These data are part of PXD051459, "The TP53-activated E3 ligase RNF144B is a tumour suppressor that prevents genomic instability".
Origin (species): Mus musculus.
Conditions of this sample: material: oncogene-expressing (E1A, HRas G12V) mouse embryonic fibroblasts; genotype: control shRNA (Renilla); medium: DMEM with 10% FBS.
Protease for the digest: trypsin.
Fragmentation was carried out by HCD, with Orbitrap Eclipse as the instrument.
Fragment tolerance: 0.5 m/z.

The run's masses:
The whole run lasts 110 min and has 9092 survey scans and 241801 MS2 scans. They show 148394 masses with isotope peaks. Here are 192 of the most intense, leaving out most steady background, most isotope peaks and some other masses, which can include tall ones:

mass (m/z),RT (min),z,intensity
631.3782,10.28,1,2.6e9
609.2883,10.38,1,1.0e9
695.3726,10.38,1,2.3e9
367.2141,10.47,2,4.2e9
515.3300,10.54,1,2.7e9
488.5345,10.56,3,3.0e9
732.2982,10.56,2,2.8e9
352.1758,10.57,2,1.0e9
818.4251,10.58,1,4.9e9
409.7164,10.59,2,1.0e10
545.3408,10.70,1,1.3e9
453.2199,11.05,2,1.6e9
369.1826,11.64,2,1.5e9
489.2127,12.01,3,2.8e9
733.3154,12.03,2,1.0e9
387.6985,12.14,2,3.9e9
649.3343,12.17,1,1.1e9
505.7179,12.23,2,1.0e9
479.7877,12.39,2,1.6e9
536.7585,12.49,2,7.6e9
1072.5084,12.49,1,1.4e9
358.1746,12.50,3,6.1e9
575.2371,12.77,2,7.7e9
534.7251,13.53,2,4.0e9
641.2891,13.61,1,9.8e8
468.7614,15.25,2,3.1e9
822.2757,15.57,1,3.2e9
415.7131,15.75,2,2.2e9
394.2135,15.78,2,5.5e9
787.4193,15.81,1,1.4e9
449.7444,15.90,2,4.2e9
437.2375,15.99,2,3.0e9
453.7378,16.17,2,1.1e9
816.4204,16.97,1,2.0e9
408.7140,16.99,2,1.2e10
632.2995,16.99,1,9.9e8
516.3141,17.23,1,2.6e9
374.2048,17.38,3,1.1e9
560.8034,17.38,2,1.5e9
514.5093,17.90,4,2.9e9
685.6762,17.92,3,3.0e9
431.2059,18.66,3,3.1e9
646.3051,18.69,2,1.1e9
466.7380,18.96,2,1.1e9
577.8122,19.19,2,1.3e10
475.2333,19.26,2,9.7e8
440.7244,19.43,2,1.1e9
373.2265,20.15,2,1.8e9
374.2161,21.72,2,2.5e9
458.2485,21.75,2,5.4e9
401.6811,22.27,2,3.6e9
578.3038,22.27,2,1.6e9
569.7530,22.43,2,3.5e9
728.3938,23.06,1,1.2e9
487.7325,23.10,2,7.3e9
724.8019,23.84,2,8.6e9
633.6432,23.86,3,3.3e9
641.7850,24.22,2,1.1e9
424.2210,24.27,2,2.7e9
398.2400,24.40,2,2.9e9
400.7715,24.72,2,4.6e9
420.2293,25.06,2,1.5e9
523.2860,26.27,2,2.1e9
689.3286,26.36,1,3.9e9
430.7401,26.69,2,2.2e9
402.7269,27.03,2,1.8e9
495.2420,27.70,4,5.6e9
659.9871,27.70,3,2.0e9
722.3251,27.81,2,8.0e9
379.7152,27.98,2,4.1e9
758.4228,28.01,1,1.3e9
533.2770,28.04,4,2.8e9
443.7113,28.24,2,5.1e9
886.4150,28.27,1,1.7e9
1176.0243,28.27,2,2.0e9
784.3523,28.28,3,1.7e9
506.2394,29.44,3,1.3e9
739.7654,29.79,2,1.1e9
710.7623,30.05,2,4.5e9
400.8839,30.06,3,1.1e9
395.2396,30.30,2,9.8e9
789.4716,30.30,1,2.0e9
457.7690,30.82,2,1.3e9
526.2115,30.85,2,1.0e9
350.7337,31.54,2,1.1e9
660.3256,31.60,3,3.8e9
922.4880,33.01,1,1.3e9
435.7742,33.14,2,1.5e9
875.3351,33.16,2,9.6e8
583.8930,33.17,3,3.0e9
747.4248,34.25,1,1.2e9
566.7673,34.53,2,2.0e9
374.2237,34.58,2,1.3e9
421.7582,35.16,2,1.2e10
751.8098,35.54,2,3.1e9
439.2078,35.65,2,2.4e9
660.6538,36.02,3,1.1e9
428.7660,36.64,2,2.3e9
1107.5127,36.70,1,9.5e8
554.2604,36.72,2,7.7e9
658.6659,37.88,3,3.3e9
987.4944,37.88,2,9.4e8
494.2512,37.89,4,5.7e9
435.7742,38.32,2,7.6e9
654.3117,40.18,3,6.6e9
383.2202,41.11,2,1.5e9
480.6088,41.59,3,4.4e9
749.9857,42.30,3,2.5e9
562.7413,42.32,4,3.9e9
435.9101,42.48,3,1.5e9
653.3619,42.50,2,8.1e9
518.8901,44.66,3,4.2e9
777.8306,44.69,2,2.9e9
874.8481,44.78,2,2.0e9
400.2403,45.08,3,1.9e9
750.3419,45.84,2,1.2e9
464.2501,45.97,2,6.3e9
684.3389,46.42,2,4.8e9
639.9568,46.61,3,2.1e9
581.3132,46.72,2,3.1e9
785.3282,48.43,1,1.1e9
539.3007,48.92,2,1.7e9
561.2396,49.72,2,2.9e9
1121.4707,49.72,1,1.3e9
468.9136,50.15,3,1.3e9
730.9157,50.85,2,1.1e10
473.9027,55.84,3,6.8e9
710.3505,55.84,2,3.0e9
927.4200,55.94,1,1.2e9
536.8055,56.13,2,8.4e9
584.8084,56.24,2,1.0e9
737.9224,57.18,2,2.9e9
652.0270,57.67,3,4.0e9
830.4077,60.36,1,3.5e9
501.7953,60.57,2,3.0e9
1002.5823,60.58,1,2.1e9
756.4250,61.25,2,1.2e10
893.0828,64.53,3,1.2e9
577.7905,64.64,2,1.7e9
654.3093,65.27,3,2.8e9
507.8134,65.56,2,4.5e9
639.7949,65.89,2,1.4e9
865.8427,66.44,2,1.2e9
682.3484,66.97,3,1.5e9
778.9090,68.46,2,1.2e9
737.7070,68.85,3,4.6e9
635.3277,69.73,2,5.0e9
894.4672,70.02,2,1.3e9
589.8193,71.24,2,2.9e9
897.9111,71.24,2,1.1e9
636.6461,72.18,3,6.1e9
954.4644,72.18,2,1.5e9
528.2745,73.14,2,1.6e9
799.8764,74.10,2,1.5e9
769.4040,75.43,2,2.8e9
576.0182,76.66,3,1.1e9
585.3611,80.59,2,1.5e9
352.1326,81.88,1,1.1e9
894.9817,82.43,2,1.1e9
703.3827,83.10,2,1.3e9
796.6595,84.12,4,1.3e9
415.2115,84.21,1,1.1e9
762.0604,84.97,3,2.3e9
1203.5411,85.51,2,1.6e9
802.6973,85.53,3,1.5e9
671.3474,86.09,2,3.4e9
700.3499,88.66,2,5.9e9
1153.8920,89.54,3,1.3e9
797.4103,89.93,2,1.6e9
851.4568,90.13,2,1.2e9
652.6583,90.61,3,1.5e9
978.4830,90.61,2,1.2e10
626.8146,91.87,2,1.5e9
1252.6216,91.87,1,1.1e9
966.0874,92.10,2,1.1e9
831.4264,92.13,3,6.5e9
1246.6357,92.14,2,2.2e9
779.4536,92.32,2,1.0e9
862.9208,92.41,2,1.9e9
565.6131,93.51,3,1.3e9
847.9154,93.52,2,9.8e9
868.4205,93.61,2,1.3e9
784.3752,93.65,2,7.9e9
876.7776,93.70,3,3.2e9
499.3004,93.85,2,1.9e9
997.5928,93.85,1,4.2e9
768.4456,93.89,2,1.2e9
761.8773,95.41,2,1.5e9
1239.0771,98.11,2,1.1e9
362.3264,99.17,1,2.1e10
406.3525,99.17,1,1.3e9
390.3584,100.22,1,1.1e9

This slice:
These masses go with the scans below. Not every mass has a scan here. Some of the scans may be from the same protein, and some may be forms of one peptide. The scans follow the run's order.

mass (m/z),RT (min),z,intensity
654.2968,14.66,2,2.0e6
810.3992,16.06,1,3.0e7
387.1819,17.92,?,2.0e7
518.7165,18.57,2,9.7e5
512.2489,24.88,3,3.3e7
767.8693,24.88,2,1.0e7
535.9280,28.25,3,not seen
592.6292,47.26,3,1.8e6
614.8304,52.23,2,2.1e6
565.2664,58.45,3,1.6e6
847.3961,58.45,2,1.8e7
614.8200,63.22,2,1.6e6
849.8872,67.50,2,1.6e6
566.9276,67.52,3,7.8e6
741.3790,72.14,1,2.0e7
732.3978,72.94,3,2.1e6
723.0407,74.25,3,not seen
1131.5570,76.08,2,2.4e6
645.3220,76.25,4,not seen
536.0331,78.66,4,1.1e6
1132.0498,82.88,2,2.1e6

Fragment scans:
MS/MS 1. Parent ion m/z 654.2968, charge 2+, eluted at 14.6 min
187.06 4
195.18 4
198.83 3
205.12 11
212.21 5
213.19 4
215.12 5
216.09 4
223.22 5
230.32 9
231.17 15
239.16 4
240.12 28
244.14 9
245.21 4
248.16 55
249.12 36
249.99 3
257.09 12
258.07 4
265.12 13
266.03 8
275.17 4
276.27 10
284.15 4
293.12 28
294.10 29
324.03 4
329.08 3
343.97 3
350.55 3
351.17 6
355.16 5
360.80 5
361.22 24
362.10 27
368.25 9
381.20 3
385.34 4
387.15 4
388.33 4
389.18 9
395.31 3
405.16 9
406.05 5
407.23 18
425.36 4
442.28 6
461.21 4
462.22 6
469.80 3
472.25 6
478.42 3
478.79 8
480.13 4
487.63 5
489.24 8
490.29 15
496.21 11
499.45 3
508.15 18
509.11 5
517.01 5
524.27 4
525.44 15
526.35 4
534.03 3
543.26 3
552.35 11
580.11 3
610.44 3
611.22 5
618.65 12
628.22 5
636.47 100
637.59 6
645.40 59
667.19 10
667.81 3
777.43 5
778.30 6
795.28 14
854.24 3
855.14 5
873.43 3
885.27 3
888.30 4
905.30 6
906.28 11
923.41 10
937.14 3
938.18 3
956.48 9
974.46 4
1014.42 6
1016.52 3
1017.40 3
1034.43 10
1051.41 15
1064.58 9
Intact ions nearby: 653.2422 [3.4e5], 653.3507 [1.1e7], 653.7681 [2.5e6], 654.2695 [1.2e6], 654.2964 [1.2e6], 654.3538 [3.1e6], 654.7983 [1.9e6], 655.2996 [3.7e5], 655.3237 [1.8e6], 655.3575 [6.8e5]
Fragment ions: b2-H2O 239.16, b2-NH3 240.12, b2 257.09, y2 276.27, b3-NH3 368.25, y3-H2O 387.15, y3 405.16, b4-NH3 496.21, y4 552.35, parent-H2O^2 645.40, y5 667.19, y6-NH3 778.30, y6 795.28, b7-H2O 885.27, y7 923.41, b8-H2O 1014.42, y8-NH3 1034.43, y8 1051.41
Best candidate: QQQQQDFEEK, near certain

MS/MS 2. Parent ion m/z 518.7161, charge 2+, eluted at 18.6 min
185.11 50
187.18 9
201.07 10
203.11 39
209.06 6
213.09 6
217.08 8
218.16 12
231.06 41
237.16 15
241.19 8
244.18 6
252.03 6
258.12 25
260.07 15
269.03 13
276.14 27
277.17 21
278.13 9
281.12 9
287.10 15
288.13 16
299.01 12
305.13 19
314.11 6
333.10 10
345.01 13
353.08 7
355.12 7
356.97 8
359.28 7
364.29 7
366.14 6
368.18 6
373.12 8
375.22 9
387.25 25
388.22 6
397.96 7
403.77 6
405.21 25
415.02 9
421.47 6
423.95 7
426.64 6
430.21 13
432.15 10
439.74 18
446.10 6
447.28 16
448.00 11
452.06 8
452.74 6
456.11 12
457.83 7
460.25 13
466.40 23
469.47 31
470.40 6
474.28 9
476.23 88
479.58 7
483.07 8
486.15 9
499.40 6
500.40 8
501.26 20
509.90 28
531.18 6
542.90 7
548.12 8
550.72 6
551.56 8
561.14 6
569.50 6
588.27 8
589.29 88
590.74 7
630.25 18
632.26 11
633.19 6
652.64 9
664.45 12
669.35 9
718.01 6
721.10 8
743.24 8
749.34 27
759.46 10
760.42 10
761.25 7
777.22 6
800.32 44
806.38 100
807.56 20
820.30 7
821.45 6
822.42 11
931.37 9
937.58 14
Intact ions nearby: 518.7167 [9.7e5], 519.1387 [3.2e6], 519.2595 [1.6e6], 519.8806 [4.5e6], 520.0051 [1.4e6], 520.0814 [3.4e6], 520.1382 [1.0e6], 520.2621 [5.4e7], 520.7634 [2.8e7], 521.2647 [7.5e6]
Fragment ions: a2 203.11, b2-H2O 213.09, b2 231.06, y2-H2O 258.12, a3 260.07, y2 276.14, b3 288.13, y6^2 375.22, y3 405.21, y4 476.23, parent-H2O^2 509.90, b5 561.14, y5 589.29, b6 632.26, b7-H2O 743.24, y6 749.34, y7 806.38, y7 M+1 807.56
Best candidate: DDGC[+57.0215]LAEEK, near certain

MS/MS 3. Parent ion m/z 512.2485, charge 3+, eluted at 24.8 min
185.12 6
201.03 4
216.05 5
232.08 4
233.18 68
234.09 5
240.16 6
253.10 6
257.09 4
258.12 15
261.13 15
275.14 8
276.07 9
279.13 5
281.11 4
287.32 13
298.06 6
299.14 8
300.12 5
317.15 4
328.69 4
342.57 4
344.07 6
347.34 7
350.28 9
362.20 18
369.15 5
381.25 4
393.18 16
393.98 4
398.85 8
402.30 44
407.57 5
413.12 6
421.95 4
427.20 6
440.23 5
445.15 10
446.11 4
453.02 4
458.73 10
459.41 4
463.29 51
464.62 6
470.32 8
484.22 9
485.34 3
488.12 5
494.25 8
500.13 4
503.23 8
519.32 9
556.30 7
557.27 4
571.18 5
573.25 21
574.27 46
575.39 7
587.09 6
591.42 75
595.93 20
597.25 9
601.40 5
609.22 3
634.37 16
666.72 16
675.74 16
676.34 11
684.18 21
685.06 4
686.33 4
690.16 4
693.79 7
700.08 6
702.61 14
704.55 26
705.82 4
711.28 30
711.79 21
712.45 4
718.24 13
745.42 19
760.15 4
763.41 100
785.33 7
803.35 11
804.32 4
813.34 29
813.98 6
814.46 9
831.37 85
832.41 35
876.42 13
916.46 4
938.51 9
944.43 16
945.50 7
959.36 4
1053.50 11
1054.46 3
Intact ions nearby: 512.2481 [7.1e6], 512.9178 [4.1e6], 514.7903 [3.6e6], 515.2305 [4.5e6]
Fragment ions: b2 185.12, y2-NH3 258.12, y2 275.14, a3 317.15, y3 362.20, y4 463.29, y5-H2O 573.25, y5-NH3 574.27, y5-NH3 M+1 575.39, y5 591.42, y10^2 595.93, b5 597.25, y11^2 675.74, b6 684.18, b6 M+1 685.06, y6 704.55, y12^2 711.28, b7-H2O 813.34, b7 831.37, b7 M+1 832.41, y8 938.51, b8 944.43, b8 M+1 945.50, y9 1053.50
Best candidate: IAC[+57.0215]HDSFIQTSQK, near certain

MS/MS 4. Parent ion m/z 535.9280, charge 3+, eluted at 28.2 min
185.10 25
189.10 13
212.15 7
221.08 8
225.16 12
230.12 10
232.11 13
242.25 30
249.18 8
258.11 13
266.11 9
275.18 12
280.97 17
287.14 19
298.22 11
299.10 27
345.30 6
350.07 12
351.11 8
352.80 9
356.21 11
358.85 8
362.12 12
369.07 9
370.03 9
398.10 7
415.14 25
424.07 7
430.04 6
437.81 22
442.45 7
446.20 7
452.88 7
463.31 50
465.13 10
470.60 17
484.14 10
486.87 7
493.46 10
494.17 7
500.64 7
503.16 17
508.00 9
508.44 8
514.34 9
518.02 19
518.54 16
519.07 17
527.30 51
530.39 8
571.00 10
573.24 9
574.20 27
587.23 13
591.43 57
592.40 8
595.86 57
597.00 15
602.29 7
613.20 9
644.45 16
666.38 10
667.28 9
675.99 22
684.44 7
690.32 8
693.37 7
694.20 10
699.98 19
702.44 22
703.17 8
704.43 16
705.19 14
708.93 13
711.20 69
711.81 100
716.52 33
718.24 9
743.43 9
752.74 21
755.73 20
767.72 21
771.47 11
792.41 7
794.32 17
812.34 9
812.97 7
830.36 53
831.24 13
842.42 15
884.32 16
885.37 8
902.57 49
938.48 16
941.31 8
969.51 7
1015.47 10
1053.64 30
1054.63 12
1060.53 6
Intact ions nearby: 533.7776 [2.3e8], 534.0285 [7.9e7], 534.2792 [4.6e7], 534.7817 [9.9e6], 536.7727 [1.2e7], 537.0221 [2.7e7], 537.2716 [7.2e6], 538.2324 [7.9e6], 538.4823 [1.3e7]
Against scan 3, the neutral mass is about 71.04 Da heavier. Shared peaks include that scan's y3, y4, y5, y6, y8, y9, y10^2 and y11^2. Moved by the same mass: that scan's b7 to 902.57 (b8 here), b8 to 1015.47 (b9 here).
Fragment ions: b2 185.10, y2 275.18, y3-NH3 345.30, y3 362.12, y4 463.31, b9^2 508.44, y9^2 527.30, y5 591.43, y5 M+1 592.40, y10^2 595.86, b12^2 666.38, y11^2 675.99, y6 704.43, y12^2 711.81, b8 902.57, y8 938.48, b9 1015.47, y9 1053.64, y9 M+1 1054.63
Best candidate: AIAC[+57.0215]HDSFIQTSQK, near certain

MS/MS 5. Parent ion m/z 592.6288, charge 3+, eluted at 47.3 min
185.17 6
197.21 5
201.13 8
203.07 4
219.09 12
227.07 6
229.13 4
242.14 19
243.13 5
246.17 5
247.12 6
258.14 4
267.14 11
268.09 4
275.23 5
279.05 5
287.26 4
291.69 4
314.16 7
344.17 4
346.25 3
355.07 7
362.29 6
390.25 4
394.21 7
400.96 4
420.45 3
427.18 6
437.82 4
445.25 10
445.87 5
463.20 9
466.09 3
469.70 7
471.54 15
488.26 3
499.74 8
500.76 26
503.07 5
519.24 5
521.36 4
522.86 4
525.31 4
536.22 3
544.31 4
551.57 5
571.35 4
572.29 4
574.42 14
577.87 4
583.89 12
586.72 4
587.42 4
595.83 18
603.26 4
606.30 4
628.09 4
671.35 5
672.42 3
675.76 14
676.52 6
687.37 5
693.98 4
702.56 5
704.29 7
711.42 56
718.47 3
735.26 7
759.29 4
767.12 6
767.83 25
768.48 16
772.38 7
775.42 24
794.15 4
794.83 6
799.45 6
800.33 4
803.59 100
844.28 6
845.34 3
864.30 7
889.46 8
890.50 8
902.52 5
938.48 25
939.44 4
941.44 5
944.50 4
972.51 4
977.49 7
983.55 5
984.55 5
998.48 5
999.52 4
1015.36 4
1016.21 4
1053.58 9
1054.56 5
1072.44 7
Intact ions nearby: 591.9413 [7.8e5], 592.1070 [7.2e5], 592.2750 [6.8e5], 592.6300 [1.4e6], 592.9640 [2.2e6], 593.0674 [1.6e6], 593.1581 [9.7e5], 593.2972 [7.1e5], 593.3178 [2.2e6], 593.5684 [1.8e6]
Relative to scan 4, this peptide measures about 170.10 Da heavier. Recurring here: that scan's y2, y4, y6, y8, y9, y10^2, y11^2 and y12^2. Moved by the same mass: that scan's b8 to 1072.44 (b10 here).
Fragment ions: b3 242.14, y2 275.23, y4-H2O 445.25, y4 463.20, y8^2 469.70, y10^2 595.83, y11^2 675.76, y6 704.29, y12^2 711.42, y13^2 767.83, y14^2 803.59, y8 938.48, y8 M+1 939.44, y9 1053.58, y9 M+1 1054.56, b10 1072.44
Best candidate: GLAIAC[+57.0215]HDSFIQTSQK, near certain

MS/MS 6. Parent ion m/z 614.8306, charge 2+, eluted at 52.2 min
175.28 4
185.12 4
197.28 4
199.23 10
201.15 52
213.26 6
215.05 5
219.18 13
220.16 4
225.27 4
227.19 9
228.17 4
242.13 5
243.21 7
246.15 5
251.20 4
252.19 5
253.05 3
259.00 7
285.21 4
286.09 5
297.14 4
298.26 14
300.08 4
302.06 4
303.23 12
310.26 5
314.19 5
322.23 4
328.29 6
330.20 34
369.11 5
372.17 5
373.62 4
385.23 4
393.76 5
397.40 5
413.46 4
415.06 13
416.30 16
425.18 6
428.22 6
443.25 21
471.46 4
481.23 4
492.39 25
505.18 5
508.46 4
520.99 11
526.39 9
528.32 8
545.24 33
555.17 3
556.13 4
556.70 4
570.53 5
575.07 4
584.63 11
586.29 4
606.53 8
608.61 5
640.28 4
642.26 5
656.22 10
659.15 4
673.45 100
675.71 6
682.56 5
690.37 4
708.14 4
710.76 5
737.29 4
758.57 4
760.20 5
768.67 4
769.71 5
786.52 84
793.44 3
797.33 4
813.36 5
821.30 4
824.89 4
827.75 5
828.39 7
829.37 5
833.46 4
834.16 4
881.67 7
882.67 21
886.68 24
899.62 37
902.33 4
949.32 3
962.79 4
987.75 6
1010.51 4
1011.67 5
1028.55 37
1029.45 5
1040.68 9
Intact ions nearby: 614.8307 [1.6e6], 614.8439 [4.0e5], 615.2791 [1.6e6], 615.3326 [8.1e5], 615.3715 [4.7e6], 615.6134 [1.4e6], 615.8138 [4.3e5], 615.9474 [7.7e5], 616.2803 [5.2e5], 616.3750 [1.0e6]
Fragment ions: y1 175.28, b2 201.15, y2-H2O 285.21, y2 303.23, b3 330.20, y3 416.30, b4-H2O 425.18, b4 443.25, y4-NH3 or a5 528.32, y4 545.24, y5 673.45, y6 786.52, b7 813.36, y7-H2O 881.67, y7 899.62, y8 1028.55, y8 M+1 1029.45
Best candidate: AEELIQEIQR, near certain

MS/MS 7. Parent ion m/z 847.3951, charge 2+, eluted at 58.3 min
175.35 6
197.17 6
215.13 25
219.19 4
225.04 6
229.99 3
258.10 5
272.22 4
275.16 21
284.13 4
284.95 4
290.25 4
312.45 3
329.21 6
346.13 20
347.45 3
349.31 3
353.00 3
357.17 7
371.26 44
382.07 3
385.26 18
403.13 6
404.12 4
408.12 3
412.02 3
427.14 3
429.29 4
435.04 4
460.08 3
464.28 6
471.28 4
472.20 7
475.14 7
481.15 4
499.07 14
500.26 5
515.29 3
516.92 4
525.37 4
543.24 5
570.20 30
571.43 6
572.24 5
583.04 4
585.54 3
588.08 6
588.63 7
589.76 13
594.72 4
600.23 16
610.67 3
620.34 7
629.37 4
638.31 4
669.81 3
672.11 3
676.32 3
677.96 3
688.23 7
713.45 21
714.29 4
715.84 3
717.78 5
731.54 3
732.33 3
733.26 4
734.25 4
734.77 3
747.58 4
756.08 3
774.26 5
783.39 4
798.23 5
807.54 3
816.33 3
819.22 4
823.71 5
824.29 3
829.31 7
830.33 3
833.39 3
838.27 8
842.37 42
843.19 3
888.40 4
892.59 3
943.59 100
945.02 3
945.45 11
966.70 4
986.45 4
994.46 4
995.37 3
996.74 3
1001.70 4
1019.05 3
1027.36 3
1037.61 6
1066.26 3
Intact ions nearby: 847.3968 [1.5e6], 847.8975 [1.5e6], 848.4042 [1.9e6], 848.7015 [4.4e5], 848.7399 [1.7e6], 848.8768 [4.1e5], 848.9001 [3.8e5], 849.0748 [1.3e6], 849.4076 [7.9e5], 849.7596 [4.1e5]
Fragment ions: a2 215.13, b2-H2O 225.04, y3 371.26, b3-H2O 385.26, b3 403.13, b4-H2O 499.07, b5-H2O 570.20, y10^2 589.76, y5 600.23, y6 713.45, y6 M+1 714.29, b6-H2O 733.26, b6-NH3 734.25, y7 842.37, y7 M+1 843.19, y8 943.59
Best candidate: EIC[+57.0215]NAYTELNDPVR, near certain

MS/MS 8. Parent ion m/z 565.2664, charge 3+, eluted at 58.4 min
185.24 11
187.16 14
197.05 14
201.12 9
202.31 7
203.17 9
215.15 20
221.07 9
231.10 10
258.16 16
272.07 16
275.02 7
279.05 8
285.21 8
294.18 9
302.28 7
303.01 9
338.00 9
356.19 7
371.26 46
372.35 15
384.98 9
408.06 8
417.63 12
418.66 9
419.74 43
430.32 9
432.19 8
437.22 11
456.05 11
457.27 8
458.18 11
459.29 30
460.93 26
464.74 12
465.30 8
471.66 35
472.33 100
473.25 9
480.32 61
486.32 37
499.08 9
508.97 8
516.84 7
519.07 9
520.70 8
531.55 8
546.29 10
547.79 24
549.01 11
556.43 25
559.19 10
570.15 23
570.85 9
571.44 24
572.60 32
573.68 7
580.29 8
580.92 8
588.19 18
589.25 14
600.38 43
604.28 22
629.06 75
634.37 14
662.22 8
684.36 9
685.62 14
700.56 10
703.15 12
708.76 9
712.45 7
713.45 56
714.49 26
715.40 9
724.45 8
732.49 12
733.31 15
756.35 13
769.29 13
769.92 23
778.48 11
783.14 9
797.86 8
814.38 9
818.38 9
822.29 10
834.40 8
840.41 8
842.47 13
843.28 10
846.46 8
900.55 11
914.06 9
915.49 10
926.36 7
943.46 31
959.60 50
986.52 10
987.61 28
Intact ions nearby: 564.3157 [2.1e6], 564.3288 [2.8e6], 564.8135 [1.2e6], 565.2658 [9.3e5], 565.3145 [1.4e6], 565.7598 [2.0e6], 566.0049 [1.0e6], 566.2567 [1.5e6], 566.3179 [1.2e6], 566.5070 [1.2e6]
The same neutral mass as scan 7, in a different charge state and at about the same time. Shared peaks include scan 7's y3, y5, y6, y7 and y8.
Fragment ions: a2 215.15, y3 371.26, y3 M+1 372.35, y8^2 472.33, y4 486.32, b9^2 547.79, y10-H2O^2 580.29, b5 588.19, y5 600.38, y6 713.45, y6 M+1 714.49, b6-H2O 733.31, y13^2 783.14, b7-H2O 834.40, y7 842.47, y8 943.46
Best candidate: EIC[+57.0215]NAYTELNDPVR, near certain

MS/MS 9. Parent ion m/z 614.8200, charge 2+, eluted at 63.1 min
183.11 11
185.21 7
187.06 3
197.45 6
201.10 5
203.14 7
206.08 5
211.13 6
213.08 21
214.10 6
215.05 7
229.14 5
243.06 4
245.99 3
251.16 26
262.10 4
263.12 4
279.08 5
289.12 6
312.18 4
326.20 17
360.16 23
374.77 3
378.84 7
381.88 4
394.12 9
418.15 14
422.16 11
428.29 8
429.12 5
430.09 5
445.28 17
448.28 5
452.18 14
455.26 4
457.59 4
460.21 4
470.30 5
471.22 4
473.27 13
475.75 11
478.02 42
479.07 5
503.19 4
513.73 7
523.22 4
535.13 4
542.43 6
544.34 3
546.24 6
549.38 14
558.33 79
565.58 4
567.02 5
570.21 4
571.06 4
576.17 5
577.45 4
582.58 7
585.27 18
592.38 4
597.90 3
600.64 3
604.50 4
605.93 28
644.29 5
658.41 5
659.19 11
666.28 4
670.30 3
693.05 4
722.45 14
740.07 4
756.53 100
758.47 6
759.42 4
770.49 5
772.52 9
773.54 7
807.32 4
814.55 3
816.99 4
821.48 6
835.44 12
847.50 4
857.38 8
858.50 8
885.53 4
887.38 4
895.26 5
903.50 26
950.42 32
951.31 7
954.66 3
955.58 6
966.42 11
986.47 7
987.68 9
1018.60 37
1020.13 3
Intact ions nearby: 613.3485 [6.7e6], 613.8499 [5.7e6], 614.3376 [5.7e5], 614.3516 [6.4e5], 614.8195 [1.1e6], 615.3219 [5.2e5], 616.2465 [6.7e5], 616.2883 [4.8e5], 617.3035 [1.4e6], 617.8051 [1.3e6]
Fragment ions: a2 183.11, b2 211.13, y2 289.12, b3 326.20, y3 418.15, a4 445.28, y7^2 452.18, b4-H2O 455.26, b4 473.27, y4 546.24, y9-H2O^2 549.38, y9^2 558.33, b5 570.21, parent-H2O^2 605.93, y5 659.19, y6 756.53, y7-H2O 885.53, y7 903.50, y8 1018.60
Best candidate: LPDFPLQENR, near certain

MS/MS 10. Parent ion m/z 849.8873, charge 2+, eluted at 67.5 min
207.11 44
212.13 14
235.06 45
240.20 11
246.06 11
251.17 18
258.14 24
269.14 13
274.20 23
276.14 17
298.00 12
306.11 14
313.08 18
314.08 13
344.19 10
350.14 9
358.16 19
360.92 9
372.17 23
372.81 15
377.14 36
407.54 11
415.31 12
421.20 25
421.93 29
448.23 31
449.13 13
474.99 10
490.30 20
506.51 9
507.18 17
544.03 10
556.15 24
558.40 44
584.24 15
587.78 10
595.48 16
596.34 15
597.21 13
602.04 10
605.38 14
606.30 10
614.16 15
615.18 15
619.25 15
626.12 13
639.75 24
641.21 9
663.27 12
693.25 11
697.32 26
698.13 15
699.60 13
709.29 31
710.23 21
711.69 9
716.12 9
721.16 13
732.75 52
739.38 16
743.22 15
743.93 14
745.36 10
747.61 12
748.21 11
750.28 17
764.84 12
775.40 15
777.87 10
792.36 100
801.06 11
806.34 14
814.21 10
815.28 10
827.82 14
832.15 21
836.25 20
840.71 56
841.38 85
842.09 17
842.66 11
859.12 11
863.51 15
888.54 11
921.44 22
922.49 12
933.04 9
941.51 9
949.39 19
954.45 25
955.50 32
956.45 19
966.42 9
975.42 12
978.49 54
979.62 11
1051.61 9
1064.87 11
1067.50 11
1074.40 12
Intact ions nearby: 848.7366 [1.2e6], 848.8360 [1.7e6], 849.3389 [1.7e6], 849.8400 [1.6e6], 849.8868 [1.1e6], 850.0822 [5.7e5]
Fragment ions: a2 207.11, b2 235.06, y2-H2O 258.14, y2 276.14, b3 306.11, y3 377.14, b4 421.20, y4 490.30, y9^2 558.40, b5 584.24, y5 619.25, y12^2 732.75, y6 750.28, b7 836.25, parent-H2O^2 841.38, y7 863.51, b8 949.39, y8 978.49, y8 M+1 979.62
Best candidate: AYADYHDLMEITEK, near certain

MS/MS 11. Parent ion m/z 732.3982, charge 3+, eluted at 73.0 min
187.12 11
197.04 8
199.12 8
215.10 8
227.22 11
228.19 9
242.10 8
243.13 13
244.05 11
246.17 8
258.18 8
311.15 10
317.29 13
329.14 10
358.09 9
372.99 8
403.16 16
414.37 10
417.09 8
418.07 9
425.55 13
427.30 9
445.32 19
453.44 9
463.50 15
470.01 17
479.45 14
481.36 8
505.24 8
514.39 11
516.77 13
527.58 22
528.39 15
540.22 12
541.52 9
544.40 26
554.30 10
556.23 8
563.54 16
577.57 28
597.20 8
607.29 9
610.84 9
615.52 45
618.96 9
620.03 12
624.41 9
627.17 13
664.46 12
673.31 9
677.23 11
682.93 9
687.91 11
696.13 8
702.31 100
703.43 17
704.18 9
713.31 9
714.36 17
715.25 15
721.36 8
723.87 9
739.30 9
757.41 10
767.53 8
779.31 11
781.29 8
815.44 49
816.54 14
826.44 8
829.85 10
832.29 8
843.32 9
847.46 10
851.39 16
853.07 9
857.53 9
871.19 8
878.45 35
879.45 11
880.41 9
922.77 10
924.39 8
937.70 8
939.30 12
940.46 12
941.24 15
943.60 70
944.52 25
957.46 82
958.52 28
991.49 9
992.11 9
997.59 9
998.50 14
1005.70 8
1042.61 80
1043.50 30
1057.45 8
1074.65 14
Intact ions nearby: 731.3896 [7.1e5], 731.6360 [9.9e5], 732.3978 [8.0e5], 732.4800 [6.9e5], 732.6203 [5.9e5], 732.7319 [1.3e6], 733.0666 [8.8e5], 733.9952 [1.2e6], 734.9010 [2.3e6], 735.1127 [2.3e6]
Fragment ions: b2 227.22, y2 246.17, y3 317.29, y4-H2O 427.30, y4 445.32, y5 544.40, b11^2 577.57, y6 615.52, y12^2 620.03, b6-NH3 624.41, y7 702.31, y7 M+1 703.43, y8 815.44, y8 M+1 816.54, b9-NH3 or b18^2 940.46, y9 943.60, y9 M+1 944.52, b9 957.46, b9 M+1 958.52, y10 1042.61, y10 M+1 1043.50
Best candidate: ILQNATSDNPVVQLSAVQAAR, near certain

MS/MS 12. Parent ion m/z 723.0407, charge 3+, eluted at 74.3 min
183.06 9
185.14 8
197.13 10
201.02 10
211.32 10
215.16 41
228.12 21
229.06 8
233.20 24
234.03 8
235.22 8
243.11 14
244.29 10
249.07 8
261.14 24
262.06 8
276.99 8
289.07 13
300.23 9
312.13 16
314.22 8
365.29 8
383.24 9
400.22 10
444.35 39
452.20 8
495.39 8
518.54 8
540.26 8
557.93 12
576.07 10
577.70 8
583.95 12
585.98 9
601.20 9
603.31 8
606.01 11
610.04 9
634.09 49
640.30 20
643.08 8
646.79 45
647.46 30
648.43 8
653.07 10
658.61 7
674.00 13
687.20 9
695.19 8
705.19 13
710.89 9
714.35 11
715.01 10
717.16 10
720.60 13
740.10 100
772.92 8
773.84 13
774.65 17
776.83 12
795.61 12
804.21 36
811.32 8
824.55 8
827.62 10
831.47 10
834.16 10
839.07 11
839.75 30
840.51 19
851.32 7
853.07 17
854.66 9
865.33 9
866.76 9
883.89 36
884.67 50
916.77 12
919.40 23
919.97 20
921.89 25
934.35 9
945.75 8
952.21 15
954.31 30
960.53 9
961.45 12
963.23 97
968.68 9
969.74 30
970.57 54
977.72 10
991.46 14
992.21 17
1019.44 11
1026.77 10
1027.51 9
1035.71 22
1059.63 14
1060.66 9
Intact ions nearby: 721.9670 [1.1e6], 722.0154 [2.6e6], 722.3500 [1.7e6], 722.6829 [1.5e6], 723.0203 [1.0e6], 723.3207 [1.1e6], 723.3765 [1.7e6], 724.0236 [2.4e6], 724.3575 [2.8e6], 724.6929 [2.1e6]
Fragment ions: a2 215.16, b2 243.11, b3-H2O 312.13, b4-H2O 383.24, y4 444.35, b10^2 585.98, y11^2 634.09, y6 640.30, parent-H2O^3 717.16, y13^2 740.10, y14^2 804.21, y15^2 883.89, y16^2 919.40, y17^2 963.23, y18^2 1019.44
Best candidate: ELSAC[+57.0215]QPDIRDELPVPSIK, near certain

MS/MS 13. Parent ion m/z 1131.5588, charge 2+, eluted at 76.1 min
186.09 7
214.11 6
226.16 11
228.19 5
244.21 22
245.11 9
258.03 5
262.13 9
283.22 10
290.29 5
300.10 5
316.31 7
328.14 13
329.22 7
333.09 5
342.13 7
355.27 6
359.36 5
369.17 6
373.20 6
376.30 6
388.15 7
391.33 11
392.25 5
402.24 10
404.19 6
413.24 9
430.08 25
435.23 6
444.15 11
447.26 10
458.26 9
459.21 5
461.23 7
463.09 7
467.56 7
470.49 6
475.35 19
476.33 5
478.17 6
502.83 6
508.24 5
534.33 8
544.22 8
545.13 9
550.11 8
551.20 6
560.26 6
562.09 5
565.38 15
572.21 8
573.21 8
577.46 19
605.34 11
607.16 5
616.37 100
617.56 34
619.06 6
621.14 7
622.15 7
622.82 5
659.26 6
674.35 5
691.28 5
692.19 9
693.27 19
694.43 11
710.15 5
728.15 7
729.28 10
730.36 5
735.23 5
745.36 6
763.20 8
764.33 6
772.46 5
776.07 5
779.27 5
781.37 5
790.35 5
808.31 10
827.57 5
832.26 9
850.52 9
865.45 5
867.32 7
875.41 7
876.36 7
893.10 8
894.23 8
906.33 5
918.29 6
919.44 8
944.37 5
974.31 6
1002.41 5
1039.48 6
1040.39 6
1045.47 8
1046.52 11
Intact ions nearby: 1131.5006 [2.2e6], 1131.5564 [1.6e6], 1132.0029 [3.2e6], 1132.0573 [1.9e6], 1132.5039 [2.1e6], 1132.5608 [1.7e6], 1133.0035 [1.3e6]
Fragment ions: b2 228.19, y2-H2O 244.21, y2 262.13, b3 342.13, y3-H2O 373.20, y3 391.33, b4 413.24, a5 545.13, b5 573.21, y5 616.37, y5 M+1 617.56, y6 729.28, y6 M+1 730.36, b7-NH3 832.26, y8 944.37, b9-NH3 1002.41, y9 1045.47
Best candidate: INNAC[+57.0215]FEAVVVTNTIPQEDK, near certain

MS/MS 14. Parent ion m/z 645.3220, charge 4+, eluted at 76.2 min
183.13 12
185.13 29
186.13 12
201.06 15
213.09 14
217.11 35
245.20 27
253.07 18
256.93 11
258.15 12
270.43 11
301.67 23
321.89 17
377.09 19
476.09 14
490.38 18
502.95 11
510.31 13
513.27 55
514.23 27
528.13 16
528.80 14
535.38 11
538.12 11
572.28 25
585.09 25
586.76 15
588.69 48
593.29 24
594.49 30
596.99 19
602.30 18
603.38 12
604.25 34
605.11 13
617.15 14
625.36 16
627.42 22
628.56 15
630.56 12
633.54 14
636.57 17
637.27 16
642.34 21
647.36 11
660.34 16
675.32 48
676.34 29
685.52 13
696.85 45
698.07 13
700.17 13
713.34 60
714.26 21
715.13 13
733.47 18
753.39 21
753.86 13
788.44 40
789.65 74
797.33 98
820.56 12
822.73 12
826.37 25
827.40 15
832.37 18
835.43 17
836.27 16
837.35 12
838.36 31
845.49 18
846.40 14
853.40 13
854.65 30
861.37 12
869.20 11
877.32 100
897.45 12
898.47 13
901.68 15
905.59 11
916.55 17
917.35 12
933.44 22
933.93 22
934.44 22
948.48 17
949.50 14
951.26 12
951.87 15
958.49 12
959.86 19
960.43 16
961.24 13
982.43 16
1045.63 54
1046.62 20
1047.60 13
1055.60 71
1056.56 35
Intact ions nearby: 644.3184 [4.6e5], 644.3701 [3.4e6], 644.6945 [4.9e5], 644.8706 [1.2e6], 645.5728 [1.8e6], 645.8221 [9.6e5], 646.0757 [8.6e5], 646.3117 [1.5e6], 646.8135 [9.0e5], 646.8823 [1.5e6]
Fragment ions: b2 253.07, y4 513.27, b4 528.13, y5-H2O 642.34, y5 660.34, y12^2 696.85, b6 713.34, b6 M+1 714.26, y13^2 or b13-H2O^2 753.39, y14^2 797.33, b7 826.37, y7 845.49, y15^2 877.32, y16^2 933.44, y8 958.49, y9 1055.60, y9 M+1 1056.56
Best candidate: DHFQGQLC[+57.0215]SLAEHPIANFPLQR, near certain

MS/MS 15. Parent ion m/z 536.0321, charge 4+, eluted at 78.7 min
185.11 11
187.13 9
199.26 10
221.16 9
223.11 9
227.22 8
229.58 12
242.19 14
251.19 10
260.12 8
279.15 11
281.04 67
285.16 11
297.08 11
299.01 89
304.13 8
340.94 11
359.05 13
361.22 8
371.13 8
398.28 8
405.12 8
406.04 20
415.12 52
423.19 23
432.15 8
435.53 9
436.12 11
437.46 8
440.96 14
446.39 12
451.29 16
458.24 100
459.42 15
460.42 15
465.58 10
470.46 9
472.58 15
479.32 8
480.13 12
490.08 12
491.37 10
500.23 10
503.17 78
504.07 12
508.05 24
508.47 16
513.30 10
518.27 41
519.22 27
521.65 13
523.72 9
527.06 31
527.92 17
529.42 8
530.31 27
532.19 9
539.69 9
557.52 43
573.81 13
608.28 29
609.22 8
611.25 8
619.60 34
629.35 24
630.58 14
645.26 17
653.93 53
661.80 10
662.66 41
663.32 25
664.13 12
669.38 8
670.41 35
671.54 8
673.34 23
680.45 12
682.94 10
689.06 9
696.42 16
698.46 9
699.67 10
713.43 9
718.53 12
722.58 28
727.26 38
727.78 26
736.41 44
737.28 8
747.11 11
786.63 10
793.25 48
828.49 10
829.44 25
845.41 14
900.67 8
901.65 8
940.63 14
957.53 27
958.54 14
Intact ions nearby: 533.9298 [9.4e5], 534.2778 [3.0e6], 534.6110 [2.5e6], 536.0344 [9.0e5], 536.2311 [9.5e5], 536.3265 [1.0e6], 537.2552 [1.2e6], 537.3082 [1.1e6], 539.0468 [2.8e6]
Fragment ions: a2 242.19, y2 361.22, y3 458.24, y3 M+1 459.42, y4 557.52, b11^2 619.60, b12-H2O^2 653.93, b12^2 662.66, b6 669.38, y5 670.41, y5 M+1 671.54, b13^2 736.41, b14^2 or y13^2 793.25
Best candidate: LRN[+0.9840]GNLHISAC[+57.0215]SFLVPWR, toss-up; alternatively LRNGN[+0.9840]LHISAC[+57.0215]SFLVPWR, long shot

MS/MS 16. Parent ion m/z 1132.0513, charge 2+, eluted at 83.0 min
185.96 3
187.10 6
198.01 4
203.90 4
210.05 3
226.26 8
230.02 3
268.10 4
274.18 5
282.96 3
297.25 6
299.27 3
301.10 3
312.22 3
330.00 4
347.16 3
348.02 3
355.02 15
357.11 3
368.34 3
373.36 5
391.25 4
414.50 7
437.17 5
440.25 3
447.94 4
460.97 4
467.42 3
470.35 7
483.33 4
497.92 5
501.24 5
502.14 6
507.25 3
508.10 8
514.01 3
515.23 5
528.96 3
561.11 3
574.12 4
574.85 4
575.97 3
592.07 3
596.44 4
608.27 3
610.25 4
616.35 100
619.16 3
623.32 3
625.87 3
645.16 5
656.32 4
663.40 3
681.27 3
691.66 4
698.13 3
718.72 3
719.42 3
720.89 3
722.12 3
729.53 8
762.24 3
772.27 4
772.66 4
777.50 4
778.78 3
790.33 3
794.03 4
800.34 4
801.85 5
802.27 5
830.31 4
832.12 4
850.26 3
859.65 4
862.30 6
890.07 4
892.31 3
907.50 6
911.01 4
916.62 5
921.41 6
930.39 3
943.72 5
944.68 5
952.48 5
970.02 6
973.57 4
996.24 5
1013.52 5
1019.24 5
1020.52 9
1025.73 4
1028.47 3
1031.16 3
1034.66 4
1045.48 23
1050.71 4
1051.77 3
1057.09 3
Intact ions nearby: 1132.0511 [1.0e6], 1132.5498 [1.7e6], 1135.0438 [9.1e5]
Compared with scan 13, this peptide measures about 0.99 Da heavier. The peaks in common include that scan's y3, y5, y6 and y9.
Fragment ions: y3 391.25, y5 616.35, y6 729.53, b8 921.41, b9 1020.52, y9 1045.48
Best candidate: IN[+0.9840]NAC[+57.0215]FEAVVVTNTIPQEDK, toss-up; alternatively INN[+0.9840]AC[+57.0215]FEAVVVTNTIPQEDK, toss-up

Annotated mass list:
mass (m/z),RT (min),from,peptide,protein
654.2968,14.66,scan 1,QQQQQDFEEK,Rabep2
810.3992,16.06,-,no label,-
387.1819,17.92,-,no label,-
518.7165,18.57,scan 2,DDGC[+57.0215]LAEEK,Zfyve16
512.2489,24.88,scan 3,IAC[+57.0215]HDSFIQTSQK,S100a11
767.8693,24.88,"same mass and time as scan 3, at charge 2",IAC[+57.0215]HDSFIQTSQK,S100a11
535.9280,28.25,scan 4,AIAC[+57.0215]HDSFIQTSQK,S100a11
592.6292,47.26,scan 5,GLAIAC[+57.0215]HDSFIQTSQK,S100a11
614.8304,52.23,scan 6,AEELIQEIQR,Rabep2
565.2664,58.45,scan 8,EIC[+57.0215]NAYTELNDPVR,Kars1
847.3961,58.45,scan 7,EIC[+57.0215]NAYTELNDPVR,Kars1
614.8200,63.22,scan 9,LPDFPLQENR,Zfyve16
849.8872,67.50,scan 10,AYADYHDLMEITEK,Kars1
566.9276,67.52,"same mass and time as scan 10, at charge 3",AYADYHDLMEITEK,Kars1
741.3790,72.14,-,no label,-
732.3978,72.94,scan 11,ILQNATSDNPVVQLSAVQAAR,Kpna3
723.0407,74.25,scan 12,ELSAC[+57.0215]QPDIRDELPVPSIK,Zfyve16
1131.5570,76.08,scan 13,INNAC[+57.0215]FEAVVVTNTIPQEDK,Prps1
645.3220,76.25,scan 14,DHFQGQLC[+57.0215]SLAEHPIANFPLQR,Nop9
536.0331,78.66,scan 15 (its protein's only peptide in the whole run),LRN[+0.9840]GNLHISAC[+57.0215]SFLVPWR (site uncertain),Timp1 (rests on one peptide)
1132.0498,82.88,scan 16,IN[+0.9840]NAC[+57.0215]FEAVVVTNTIPQEDK (site uncertain),Prps1

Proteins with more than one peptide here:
- Scans 1 and 6: 2 peptides of Rab GTPase-binding effector protein 2 (Rabep2, Q91WG2). These scans cover residues 96-105 and 160-169 of its 554 residues.
- Scans 2, 9 and 12: 3 peptides of Zinc finger FYVE domain-containing protein 16 (Zfyve16, Q80U44). These scans cover residues 269-277, 323-332 and 610-628 of its 1528 residues.
- Scans 3, 4 and 5: 3 peptides of Protein S100-A11 (S100a11, P50543). These scans cover residues 81-96 of its 98 residues.
- Scans 7, 8 and 10: 2 peptides of Lysine--tRNA ligase (Kars1, Q99MN1). These scans cover residues 341-354 and 492-505 of its 595 residues.